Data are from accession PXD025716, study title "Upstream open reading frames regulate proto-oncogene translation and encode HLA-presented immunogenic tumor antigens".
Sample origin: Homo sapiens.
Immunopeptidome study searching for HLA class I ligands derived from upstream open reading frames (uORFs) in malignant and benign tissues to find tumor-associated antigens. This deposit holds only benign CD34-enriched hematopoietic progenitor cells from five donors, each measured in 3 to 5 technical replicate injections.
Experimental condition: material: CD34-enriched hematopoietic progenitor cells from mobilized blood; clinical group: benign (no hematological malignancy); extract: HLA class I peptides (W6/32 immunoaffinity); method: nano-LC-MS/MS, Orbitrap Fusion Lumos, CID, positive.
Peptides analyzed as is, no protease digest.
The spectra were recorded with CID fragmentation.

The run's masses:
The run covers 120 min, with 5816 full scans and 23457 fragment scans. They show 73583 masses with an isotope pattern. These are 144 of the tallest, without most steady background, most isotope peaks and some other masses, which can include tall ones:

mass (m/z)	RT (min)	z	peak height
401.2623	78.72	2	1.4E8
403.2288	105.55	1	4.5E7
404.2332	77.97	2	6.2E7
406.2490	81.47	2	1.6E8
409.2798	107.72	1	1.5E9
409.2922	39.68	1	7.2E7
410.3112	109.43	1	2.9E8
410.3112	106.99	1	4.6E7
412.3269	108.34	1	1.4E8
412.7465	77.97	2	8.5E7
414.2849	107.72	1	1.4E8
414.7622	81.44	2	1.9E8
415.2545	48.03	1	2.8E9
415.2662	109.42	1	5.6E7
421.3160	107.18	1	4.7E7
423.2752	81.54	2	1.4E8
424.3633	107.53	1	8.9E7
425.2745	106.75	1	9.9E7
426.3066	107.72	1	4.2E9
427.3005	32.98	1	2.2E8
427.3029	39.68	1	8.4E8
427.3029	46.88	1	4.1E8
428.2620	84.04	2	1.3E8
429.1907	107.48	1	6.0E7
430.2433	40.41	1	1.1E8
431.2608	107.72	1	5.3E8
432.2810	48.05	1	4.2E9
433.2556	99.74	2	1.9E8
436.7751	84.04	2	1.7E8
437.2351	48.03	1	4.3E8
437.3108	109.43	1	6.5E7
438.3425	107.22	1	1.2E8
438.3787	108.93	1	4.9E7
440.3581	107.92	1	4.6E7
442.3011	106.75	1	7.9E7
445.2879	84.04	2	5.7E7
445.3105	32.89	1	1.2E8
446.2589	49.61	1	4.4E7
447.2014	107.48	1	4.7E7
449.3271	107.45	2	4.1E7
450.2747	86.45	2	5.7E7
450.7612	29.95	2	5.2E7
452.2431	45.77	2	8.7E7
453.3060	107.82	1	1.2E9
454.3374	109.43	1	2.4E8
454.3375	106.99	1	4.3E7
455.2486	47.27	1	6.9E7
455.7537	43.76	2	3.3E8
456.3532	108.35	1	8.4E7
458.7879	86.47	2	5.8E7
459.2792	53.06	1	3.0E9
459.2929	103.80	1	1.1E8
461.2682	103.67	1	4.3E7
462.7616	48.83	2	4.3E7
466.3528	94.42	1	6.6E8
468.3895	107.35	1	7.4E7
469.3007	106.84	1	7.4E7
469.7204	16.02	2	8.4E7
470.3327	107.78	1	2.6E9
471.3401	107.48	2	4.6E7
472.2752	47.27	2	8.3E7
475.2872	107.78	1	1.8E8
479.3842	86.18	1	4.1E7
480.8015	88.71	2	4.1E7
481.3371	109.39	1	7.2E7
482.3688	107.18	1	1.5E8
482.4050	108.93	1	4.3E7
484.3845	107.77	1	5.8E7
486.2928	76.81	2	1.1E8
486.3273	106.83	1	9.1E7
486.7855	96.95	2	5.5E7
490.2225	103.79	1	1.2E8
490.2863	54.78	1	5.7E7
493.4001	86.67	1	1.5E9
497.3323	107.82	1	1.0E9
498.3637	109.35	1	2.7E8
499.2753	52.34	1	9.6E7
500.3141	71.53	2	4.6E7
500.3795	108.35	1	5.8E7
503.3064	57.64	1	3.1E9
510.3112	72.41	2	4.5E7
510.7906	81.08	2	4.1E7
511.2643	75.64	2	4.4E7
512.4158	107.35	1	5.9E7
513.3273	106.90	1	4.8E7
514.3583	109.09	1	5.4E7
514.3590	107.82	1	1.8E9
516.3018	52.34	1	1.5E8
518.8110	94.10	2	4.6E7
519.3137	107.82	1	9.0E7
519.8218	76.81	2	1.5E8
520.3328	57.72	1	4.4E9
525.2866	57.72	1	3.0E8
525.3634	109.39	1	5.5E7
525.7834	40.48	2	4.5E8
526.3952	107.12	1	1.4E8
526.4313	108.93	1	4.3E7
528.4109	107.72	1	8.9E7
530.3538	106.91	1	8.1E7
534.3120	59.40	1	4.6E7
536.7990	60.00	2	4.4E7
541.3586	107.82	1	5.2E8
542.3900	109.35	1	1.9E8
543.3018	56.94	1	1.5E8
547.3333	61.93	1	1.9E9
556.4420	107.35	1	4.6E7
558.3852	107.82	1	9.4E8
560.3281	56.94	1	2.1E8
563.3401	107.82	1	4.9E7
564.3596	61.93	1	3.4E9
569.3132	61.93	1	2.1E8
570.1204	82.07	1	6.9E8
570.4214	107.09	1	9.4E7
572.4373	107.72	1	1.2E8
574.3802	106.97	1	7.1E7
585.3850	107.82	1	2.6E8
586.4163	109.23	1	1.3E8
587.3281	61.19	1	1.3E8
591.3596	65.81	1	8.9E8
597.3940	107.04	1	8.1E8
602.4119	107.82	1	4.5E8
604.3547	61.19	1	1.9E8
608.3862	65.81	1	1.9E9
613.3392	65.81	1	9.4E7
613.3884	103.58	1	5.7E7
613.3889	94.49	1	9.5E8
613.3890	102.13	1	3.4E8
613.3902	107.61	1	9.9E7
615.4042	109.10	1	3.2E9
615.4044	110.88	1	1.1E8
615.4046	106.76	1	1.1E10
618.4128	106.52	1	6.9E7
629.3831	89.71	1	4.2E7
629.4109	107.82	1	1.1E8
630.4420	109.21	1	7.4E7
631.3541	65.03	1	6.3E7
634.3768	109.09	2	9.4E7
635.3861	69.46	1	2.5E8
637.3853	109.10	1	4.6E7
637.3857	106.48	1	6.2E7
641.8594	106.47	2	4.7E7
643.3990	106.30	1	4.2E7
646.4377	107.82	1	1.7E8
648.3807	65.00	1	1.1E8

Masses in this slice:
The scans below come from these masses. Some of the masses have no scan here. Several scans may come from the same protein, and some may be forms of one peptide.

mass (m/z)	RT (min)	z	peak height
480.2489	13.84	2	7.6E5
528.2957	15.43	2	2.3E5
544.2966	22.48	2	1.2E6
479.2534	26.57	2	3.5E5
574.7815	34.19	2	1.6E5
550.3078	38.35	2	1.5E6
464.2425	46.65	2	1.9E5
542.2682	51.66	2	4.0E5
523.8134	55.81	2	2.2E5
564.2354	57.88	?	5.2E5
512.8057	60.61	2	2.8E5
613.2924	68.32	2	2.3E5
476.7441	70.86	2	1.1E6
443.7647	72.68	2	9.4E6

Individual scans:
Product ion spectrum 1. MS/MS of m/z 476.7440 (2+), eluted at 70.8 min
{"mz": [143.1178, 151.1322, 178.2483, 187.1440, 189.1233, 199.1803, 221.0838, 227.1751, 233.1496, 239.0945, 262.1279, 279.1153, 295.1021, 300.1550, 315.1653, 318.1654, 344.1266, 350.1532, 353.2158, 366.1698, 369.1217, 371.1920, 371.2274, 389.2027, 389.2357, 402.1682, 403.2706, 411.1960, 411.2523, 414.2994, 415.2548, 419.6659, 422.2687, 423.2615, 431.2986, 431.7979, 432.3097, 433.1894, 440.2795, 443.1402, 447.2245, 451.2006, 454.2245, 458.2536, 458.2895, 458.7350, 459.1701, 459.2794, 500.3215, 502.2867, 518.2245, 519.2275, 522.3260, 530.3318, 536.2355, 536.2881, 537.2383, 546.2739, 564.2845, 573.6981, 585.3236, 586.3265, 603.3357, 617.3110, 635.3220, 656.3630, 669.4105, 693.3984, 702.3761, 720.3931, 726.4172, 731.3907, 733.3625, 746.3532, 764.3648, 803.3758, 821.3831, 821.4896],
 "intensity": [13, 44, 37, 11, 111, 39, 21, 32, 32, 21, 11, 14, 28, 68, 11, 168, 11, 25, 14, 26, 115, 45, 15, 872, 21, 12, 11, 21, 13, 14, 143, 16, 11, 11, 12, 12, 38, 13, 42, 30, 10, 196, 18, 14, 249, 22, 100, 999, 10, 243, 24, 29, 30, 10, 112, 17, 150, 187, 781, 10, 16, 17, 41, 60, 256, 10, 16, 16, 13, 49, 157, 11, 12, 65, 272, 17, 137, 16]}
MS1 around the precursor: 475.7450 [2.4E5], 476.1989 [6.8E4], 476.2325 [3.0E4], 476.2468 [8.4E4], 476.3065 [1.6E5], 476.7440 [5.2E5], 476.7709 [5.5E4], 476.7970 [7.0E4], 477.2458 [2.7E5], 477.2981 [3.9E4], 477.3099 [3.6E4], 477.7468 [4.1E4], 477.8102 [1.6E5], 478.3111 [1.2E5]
Interpreted peaks:
189.1233	y2+
279.1153	b2+
300.1550	y3-H2O+
318.1654	y3+
350.1532	b3+
371.1920	y4-H2O+
389.2027	y4+
433.1894	b4-H2O+
451.2006	b4+
502.2867	y5+
536.2881	a5+
546.2739	b5-H2O+
564.2845	b5+
585.3236	y6-H2O+
603.3357	y6+
617.3110	b6-H2O+
635.3220	b6+
656.3630	y7-H2O+
746.3532	b7-H2O+
764.3648	b7+
803.3758	b8-H2O+
821.3831	b8+
ID: FMATIAEGL (prob. 99%)
Protein: Cytokine-like nuclear factor N-PAC (GLYR1, Q49A26)

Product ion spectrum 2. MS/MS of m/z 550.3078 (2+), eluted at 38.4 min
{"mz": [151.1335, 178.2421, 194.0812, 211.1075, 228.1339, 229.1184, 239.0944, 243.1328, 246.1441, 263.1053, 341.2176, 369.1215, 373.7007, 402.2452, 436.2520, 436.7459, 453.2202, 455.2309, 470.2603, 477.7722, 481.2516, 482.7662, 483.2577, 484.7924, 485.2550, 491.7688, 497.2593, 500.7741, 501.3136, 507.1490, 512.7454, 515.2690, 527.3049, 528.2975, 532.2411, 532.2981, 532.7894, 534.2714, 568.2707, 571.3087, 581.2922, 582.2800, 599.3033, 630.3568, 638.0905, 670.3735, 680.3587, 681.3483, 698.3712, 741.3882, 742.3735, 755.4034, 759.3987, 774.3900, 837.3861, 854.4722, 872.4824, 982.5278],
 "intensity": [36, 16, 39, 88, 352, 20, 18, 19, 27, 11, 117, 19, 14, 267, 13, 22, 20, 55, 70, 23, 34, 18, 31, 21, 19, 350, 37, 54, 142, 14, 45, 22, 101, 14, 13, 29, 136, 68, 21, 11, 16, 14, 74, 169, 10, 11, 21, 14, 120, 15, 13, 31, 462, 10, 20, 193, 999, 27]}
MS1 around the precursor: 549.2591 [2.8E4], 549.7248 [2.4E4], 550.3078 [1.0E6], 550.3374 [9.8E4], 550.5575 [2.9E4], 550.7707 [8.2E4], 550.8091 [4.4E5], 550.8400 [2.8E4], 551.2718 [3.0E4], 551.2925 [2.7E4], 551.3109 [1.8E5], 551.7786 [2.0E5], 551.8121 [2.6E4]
Interpreted peaks:
211.1075	b2-NH3+
228.1339	b2+
229.1184	y2-NH3+
243.1328	int IE
246.1441	y2+
341.2176	b3+
402.2452	y3+
436.7459	y7++
470.2603	b4+
482.7662	b8-H2O++
483.2577	b8-NH3++
491.7688	b8++
500.7741	y8++
501.3136	y4+
571.3087	a5+
581.2922	b5-H2O+
582.2800	b5-NH3+
599.3033	b5+
630.3568	y5+
670.3735	a6+
680.3587	b6-H2O+
681.3483	b6-NH3+
698.3712	b6+
741.3882	y6-H2O+
742.3735	y6-NH3+
759.3987	y6+
854.4722	b7+
872.4824	y7+
982.5278	b8+
ID: VQIEEVRQV (prob. 99%)
Protein: Interleukin enhancer-binding factor 2 (ILF2, Q12905)

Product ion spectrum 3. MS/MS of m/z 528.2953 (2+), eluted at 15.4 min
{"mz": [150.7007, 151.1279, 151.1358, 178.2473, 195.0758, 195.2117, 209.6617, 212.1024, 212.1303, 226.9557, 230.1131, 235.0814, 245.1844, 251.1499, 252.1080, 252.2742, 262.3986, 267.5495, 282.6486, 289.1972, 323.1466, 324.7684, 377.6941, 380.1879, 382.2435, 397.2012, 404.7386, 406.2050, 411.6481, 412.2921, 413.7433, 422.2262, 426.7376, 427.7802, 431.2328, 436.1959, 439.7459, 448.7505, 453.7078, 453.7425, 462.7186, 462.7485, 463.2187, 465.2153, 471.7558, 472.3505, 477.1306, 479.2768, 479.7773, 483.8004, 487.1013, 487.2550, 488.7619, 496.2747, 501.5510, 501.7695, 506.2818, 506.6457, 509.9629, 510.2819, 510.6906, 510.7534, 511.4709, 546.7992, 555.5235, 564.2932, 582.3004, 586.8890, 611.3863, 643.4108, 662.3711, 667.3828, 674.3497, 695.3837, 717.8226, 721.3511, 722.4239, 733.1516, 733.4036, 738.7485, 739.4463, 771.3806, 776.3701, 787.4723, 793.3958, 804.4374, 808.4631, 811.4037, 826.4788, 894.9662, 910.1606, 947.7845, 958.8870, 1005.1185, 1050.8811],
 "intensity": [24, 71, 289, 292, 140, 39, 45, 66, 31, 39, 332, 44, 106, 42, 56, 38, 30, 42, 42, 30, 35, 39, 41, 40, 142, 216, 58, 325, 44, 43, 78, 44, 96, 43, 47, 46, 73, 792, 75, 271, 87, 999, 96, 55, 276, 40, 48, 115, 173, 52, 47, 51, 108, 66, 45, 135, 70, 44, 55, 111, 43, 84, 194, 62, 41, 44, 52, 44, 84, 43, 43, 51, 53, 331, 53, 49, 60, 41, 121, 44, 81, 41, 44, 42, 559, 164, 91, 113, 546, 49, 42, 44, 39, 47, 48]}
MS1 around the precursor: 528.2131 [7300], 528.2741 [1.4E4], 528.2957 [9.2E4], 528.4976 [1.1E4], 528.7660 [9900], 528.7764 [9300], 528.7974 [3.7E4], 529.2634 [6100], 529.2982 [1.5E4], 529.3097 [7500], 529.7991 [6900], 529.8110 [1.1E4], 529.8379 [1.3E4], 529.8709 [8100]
Interpreted peaks:
212.1024	b2-H2O+
230.1131	b2+
245.1844	y2+
382.2435	y3+
397.2012	b7-H2O++
404.7386	y7-H2O++
406.2050	b7++
413.7433	y7++
453.7425	b8-H2O++
462.7485	b8++
611.3863	y5+
674.3497	b6+
722.4239	y6-NH3+
739.4463	y6+
793.3958	b7-H2O+
808.4631	y7-H2O+
811.4037	b7+
826.4788	y7+
ID: TQSQTKHIL (prob. 99%)
Protein: Fanconi anemia group G protein (FANCG, O15287)

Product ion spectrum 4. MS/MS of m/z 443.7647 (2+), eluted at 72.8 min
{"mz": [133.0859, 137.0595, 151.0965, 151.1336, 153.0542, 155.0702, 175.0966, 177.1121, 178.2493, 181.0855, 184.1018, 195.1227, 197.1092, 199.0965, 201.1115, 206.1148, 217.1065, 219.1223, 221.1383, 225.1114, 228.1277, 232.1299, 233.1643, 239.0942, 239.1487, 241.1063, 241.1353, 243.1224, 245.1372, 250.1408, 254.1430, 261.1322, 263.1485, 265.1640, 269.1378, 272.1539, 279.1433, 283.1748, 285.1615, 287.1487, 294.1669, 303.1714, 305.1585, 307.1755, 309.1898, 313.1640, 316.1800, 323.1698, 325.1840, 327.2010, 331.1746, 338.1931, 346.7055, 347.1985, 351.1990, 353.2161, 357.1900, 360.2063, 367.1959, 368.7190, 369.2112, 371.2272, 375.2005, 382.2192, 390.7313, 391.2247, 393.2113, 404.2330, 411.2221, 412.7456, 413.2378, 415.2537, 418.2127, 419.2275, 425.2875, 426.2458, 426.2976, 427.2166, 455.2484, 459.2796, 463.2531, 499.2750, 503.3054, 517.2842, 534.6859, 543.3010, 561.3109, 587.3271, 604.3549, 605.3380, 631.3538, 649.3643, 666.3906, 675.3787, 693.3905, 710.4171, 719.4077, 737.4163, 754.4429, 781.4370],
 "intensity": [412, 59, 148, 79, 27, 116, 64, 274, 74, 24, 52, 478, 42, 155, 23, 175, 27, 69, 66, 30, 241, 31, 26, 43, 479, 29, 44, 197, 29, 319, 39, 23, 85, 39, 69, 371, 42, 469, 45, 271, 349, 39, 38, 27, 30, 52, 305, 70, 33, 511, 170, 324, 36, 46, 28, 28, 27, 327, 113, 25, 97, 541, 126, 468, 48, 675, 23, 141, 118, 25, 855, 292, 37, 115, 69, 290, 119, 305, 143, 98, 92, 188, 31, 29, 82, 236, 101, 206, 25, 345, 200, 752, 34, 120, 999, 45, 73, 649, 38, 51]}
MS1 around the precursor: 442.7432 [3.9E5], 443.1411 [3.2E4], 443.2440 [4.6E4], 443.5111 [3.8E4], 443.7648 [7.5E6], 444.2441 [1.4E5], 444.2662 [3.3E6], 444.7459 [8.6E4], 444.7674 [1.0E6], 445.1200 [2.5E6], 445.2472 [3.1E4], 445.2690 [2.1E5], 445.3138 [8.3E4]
Interpreted peaks: no assignments
ID: no peptide assigned

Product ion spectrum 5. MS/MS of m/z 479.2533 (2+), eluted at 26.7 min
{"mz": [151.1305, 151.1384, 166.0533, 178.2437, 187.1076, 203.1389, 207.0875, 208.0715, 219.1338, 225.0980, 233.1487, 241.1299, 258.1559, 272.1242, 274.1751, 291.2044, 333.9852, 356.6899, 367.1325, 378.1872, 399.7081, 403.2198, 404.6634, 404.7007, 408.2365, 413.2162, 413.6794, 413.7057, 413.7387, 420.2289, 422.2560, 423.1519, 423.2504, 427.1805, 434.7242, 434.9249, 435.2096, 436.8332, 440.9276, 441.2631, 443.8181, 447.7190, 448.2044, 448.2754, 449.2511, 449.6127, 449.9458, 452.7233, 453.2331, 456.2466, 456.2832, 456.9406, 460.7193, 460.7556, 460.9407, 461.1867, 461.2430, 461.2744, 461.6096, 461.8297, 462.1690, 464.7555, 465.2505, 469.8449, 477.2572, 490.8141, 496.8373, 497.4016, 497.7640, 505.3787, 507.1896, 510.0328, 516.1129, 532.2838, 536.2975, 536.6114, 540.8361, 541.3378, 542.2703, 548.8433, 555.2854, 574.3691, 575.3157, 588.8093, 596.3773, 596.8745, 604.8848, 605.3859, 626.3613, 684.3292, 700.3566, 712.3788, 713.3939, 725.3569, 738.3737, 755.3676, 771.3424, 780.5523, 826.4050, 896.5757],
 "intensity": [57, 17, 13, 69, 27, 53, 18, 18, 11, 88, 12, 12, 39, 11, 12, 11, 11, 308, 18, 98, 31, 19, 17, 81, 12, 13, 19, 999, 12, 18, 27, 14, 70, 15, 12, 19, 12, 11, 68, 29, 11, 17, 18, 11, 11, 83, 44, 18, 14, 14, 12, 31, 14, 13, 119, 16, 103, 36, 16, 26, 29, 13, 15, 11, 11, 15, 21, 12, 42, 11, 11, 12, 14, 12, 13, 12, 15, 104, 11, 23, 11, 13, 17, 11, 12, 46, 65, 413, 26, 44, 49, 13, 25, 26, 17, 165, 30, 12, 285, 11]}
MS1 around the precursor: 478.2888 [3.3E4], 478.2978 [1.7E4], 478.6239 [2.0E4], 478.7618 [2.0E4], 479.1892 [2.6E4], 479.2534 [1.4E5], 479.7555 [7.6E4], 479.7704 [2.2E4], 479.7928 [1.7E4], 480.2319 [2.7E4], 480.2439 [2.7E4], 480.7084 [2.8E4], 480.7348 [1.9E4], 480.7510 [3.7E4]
Interpreted peaks:
203.1389	y2+
241.1299	b2-NH3+
258.1559	b2+
272.1242	int AEA
274.1751	y3+
378.1872	b7++
403.2198	y4+
404.7007	b8-H2O++
413.7057	b8++
427.1805	int PEAE
456.2466	y5-H2O+
555.2854	b5+
684.3292	b6+
700.3566	y7+
755.3676	b7+
826.4050	b8+
ID: TRPEAEAAL (prob. 99%)
Protein: Lymphocyte cytosolic protein 2 (LCP2, Q13094)

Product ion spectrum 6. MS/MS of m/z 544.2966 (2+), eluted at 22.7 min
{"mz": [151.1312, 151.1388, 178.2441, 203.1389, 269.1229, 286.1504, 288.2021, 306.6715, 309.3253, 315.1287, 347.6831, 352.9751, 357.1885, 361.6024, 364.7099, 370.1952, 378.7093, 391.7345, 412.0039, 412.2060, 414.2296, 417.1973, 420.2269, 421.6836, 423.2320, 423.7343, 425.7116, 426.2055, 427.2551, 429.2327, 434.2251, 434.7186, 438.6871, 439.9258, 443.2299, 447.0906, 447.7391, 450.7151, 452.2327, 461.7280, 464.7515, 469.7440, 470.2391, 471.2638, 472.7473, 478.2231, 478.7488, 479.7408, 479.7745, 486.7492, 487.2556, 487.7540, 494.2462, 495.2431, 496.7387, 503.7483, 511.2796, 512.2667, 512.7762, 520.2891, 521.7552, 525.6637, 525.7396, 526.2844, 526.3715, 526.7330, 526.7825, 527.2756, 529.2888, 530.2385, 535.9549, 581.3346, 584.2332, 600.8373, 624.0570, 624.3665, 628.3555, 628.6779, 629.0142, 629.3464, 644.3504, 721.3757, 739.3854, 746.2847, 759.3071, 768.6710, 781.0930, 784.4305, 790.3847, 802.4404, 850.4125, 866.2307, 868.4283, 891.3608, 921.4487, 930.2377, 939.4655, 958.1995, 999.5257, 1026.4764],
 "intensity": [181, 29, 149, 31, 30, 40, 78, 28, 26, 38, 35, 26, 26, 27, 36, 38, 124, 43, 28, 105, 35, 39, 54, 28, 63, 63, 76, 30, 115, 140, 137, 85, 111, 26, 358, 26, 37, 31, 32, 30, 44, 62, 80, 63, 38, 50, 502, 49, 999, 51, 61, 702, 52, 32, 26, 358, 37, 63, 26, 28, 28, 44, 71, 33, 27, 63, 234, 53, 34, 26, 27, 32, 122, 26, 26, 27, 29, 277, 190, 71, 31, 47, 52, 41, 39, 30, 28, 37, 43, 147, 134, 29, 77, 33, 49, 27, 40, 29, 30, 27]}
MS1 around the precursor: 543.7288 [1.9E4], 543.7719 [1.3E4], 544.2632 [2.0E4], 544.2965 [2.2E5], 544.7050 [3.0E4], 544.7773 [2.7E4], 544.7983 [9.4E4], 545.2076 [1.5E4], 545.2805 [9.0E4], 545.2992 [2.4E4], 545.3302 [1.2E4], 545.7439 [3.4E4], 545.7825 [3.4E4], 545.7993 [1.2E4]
Interpreted peaks: no assignments
ID: no reliable match

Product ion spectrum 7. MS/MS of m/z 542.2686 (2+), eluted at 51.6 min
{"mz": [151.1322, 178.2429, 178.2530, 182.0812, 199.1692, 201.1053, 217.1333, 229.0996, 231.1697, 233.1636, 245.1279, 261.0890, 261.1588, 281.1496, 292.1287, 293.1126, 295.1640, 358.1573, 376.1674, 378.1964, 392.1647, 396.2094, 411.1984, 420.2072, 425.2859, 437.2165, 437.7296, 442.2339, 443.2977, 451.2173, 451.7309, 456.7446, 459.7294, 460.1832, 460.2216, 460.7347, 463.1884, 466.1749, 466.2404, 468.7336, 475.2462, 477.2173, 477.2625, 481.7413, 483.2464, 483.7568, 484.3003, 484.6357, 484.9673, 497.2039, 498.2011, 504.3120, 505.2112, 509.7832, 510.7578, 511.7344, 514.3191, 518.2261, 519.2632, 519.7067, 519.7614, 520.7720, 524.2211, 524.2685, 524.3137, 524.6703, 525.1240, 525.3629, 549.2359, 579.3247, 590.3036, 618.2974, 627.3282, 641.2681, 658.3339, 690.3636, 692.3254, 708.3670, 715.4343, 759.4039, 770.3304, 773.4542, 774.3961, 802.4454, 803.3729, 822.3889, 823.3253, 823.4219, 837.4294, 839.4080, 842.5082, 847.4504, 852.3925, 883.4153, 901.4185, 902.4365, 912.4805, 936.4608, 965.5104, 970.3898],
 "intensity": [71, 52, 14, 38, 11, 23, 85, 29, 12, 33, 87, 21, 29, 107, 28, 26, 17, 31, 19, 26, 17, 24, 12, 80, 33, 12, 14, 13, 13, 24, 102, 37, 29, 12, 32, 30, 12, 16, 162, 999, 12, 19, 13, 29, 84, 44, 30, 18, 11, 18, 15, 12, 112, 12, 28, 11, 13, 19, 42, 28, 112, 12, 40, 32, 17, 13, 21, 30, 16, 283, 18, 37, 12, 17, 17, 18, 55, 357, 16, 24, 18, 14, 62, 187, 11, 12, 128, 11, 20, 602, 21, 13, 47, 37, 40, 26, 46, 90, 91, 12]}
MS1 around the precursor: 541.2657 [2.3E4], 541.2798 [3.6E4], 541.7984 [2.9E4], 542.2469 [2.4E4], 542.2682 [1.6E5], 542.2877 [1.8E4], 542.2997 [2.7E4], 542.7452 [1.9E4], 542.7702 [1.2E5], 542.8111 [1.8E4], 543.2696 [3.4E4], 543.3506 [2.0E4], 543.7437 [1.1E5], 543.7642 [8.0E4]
Interpreted peaks:
182.0812	y1+
201.1053	int PM-CO
217.1333	a2+
229.0996	int PM
245.1279	b2+
261.0890	int ME
292.1287	y2-H2O+
293.1126	y2-NH3+
358.1573	b3-H2O+
376.1674	b3+
411.1984	y6-H2O++
420.2072	y6++
451.7309	b7++
459.7294	y7-H2O++
460.2216	y7-NH3++
466.2404	y3+
468.7336	y7++
477.2173	a4+
505.2112	b4+
579.3247	y4+
590.3036	a5+
618.2974	b5+
627.3282	int PMEIR
708.3670	y5+
774.3961	b6+
822.3889	y6-NH3+
839.4080	y6+
936.4608	y7+
ID: FPMEIRQY (prob. 99%)
Protein: Signal transducer and activator of transcription 1-alpha/beta (STAT1, P42224)

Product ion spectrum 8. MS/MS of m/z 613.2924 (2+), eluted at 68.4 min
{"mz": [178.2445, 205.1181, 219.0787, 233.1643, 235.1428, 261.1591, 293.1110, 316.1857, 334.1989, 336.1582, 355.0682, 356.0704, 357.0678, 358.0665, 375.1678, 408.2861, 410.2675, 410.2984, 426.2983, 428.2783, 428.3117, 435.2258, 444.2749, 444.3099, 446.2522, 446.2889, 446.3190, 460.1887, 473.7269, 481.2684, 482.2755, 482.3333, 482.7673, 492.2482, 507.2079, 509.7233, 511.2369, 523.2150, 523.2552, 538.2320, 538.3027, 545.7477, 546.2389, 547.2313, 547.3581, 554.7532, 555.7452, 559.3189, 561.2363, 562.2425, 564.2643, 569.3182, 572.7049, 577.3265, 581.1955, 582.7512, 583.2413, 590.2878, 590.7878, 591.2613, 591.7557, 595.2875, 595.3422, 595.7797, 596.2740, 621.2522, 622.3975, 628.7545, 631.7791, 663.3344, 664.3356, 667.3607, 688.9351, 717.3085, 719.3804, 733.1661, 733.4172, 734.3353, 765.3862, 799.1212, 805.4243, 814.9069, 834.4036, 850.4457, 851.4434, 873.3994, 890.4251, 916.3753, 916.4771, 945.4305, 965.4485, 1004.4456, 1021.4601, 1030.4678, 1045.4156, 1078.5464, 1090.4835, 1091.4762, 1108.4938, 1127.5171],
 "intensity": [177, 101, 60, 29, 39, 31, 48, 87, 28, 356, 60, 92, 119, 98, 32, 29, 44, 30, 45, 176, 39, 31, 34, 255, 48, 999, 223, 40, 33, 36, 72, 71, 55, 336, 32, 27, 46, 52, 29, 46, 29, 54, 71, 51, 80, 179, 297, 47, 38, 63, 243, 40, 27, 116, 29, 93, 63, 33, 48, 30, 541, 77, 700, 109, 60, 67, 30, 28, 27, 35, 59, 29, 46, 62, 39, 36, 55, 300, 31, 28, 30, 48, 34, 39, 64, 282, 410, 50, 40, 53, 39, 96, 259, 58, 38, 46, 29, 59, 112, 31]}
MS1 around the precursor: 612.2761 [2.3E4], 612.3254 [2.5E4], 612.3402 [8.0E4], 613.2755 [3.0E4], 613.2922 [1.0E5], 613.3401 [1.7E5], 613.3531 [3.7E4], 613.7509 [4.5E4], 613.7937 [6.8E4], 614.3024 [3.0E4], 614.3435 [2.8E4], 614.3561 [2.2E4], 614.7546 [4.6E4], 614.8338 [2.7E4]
Interpreted peaks:
205.1181	y2+
235.1428	a2+
336.1582	y3+
375.1678	int GVMS
435.2258	y4+
492.2482	y5+
507.2079	b4+
621.2522	b5+
717.3085	b6-NH3+
719.3804	y7+
734.3353	b6+
834.4036	y8+
873.3994	b8-NH3+
890.4251	b8+
945.4305	y9-H2O+
1004.4456	b9-NH3+
1021.4601	b9+
1090.4835	b10-H2O+
1091.4762	b10-NH3+
1108.4938	b10+
ID: YVEDNLGVMSV (prob. 99%)
Protein: Cytosolic Fe-S cluster assembly factor NUBP1 (NUBP1, P53384)

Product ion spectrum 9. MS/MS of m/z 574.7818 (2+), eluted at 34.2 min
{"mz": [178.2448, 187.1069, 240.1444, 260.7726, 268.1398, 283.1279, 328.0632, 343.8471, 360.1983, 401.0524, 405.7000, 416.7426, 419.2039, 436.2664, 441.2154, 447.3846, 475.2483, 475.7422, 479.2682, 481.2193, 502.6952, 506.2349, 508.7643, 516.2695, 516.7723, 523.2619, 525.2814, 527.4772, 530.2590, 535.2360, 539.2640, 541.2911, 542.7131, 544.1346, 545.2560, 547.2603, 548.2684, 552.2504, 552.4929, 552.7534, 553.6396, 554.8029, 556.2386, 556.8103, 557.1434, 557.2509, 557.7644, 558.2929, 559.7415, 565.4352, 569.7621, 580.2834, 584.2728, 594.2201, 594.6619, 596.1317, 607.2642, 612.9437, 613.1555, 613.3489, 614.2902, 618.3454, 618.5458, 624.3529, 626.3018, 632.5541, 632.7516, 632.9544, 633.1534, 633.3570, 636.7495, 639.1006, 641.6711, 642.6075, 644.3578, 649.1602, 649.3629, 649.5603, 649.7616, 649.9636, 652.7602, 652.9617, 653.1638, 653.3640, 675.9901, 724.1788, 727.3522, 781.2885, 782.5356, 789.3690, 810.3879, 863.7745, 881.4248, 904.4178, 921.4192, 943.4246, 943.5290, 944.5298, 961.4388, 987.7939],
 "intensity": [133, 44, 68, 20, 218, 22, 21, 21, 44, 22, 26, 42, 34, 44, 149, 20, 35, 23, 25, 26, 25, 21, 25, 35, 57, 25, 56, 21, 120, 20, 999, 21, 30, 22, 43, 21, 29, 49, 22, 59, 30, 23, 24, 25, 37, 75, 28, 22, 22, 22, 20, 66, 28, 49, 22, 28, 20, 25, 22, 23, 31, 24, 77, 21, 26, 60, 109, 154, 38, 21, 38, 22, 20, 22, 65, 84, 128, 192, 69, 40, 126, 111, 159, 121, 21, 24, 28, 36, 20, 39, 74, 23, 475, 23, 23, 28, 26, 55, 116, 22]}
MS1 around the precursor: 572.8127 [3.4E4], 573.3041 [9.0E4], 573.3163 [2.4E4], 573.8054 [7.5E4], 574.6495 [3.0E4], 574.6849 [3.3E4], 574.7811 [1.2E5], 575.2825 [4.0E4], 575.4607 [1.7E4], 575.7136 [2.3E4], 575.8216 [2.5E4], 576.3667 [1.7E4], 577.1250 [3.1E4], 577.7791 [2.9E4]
Interpreted peaks:
240.1444	a2+
268.1398	b2+
360.1983	y4+
441.2154	y9++
506.2349	y5-NH3+
523.2619	y5+
530.2590	b10++
552.2504	b5-NH3+
580.2834	y6+
626.3018	b6+
727.3522	y7+
789.3690	b7+
881.4248	y9+
ID: [Gln->pyro-Glu]-QRPGFGYGGRA (prob. 99%)
Protein: Myelin basic protein (MBP, P02686)

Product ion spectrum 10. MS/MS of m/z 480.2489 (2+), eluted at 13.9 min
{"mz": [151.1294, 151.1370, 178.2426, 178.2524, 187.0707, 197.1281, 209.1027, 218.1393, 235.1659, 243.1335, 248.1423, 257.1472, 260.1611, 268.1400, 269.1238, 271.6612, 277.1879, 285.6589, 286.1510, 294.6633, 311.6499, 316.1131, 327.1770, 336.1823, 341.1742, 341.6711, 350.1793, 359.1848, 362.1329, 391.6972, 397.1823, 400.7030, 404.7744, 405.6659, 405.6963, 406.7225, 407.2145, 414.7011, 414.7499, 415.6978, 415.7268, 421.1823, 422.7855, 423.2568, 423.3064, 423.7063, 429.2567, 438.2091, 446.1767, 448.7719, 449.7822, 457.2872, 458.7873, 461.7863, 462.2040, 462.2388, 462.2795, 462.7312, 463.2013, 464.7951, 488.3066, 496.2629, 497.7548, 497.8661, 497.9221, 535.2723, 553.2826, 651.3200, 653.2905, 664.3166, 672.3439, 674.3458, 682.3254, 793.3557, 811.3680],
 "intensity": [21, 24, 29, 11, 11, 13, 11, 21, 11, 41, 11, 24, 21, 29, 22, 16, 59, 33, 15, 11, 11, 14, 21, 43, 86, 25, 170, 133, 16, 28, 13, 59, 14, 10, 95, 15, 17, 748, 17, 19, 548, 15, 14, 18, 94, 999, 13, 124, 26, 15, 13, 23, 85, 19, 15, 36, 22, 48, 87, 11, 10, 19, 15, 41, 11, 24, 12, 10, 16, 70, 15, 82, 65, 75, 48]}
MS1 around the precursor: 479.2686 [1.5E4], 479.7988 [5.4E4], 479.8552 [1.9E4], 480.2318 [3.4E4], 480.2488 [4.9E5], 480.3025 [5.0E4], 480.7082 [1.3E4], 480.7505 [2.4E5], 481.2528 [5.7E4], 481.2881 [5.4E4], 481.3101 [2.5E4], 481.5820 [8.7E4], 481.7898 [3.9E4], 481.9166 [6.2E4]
Interpreted peaks: no assignments
ID: not identified

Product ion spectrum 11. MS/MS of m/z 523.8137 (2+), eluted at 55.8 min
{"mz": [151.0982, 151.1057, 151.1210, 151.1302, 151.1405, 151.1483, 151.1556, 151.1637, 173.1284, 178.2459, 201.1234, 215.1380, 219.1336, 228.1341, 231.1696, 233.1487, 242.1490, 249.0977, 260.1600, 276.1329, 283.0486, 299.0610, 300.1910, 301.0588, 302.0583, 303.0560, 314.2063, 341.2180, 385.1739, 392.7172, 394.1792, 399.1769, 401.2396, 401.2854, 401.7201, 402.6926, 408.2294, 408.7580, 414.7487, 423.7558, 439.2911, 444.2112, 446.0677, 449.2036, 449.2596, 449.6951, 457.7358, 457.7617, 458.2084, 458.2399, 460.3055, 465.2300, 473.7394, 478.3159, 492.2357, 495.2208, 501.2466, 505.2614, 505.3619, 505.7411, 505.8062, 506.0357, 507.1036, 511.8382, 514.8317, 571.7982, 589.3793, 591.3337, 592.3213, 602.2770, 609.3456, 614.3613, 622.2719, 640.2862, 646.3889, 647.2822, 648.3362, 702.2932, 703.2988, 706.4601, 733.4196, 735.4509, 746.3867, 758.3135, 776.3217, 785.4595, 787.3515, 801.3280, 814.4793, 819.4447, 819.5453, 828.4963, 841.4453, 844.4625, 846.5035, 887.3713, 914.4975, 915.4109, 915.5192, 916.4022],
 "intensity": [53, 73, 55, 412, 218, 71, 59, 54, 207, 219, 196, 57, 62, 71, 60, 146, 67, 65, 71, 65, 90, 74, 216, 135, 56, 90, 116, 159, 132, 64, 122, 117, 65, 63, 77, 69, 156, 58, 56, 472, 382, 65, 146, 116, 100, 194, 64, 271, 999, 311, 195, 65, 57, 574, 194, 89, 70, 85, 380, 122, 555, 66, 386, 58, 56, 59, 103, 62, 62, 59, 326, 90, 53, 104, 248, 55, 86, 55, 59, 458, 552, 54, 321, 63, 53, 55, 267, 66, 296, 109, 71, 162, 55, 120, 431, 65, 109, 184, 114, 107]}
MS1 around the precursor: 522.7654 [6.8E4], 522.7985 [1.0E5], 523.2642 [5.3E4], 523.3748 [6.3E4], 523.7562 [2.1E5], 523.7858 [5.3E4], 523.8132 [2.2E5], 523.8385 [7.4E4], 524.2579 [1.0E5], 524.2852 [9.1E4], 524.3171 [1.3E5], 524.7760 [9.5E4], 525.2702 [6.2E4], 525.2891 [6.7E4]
Interpreted peaks:
173.1284	a2+
201.1234	b2+
215.1380	y2-H2O+
233.1487	y2+
314.2063	b3+
401.2396	b4+
414.7487	y8-H2O++
423.7558	y8++
449.2596	b9-H2O++
614.3613	b6+
646.3889	y6+
733.4196	y7+
814.4793	b8+
828.4963	y8-H2O+
846.5035	y8+
915.5192	b9+
ID: SLLSGRISTL (prob. 99%)
Protein: BTB/POZ domain-containing protein KCTD3 (KCTD3, Q9Y597) (or a close relative)

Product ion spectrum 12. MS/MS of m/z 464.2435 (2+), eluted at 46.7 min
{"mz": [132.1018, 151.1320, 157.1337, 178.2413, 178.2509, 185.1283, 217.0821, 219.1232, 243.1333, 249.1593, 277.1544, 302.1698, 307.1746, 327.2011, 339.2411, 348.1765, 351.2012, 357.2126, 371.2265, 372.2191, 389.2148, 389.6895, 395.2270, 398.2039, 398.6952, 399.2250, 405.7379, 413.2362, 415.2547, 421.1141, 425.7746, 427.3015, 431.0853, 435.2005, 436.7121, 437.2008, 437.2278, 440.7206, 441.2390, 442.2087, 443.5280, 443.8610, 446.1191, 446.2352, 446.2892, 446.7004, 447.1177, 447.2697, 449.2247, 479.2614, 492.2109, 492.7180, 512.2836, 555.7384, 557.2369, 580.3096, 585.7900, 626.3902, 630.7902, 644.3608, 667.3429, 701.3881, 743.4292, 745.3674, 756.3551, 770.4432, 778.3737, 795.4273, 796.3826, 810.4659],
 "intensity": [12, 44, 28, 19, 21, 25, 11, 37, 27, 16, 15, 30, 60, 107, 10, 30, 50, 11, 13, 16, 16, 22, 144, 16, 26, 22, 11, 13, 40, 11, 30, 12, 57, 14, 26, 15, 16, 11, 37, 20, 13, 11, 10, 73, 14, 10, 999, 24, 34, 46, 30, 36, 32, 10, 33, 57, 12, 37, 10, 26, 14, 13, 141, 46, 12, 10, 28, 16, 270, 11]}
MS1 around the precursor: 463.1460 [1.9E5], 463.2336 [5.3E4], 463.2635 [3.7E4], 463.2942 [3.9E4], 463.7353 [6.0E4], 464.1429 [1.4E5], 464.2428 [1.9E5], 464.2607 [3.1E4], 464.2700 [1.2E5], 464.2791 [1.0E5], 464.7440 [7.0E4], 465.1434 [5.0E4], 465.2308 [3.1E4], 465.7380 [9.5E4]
Interpreted peaks:
132.1018	y1+
243.1333	y2-H2O+
348.1765	y3+
389.6895	b7-H2O++
398.6952	b7++
449.2247	y4+
479.2614	b4+
580.3096	b5+
667.3429	b6+
778.3737	b7-H2O+
796.3826	b7+
ID: DHILTSEL (prob. 98%)
Protein: Zinc finger protein 711 (ZNF711, Q9Y462)

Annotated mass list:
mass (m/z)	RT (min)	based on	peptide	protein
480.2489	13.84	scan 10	no label	-
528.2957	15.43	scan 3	TQSQTKHIL	FANCG
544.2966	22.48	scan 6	no label	-
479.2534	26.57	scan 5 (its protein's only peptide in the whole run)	TRPEAEAAL	LCP2 (rests on one peptide)
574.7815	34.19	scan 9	[Gln->pyro-Glu]-QRPGFGYGGRA	MBP
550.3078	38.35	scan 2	VQIEEVRQV	ILF2
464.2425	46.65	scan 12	DHILTSEL	ZNF711
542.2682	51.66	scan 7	FPMEIRQY	STAT1
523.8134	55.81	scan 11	SLLSGRISTL	KCTD3 (or a close relative)
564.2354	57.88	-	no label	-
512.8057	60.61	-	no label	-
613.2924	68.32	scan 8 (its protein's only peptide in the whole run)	YVEDNLGVMSV	NUBP1 (rests on one peptide)
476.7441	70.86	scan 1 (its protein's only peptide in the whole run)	FMATIAEGL	GLYR1 (rests on one peptide)
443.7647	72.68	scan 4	no label	-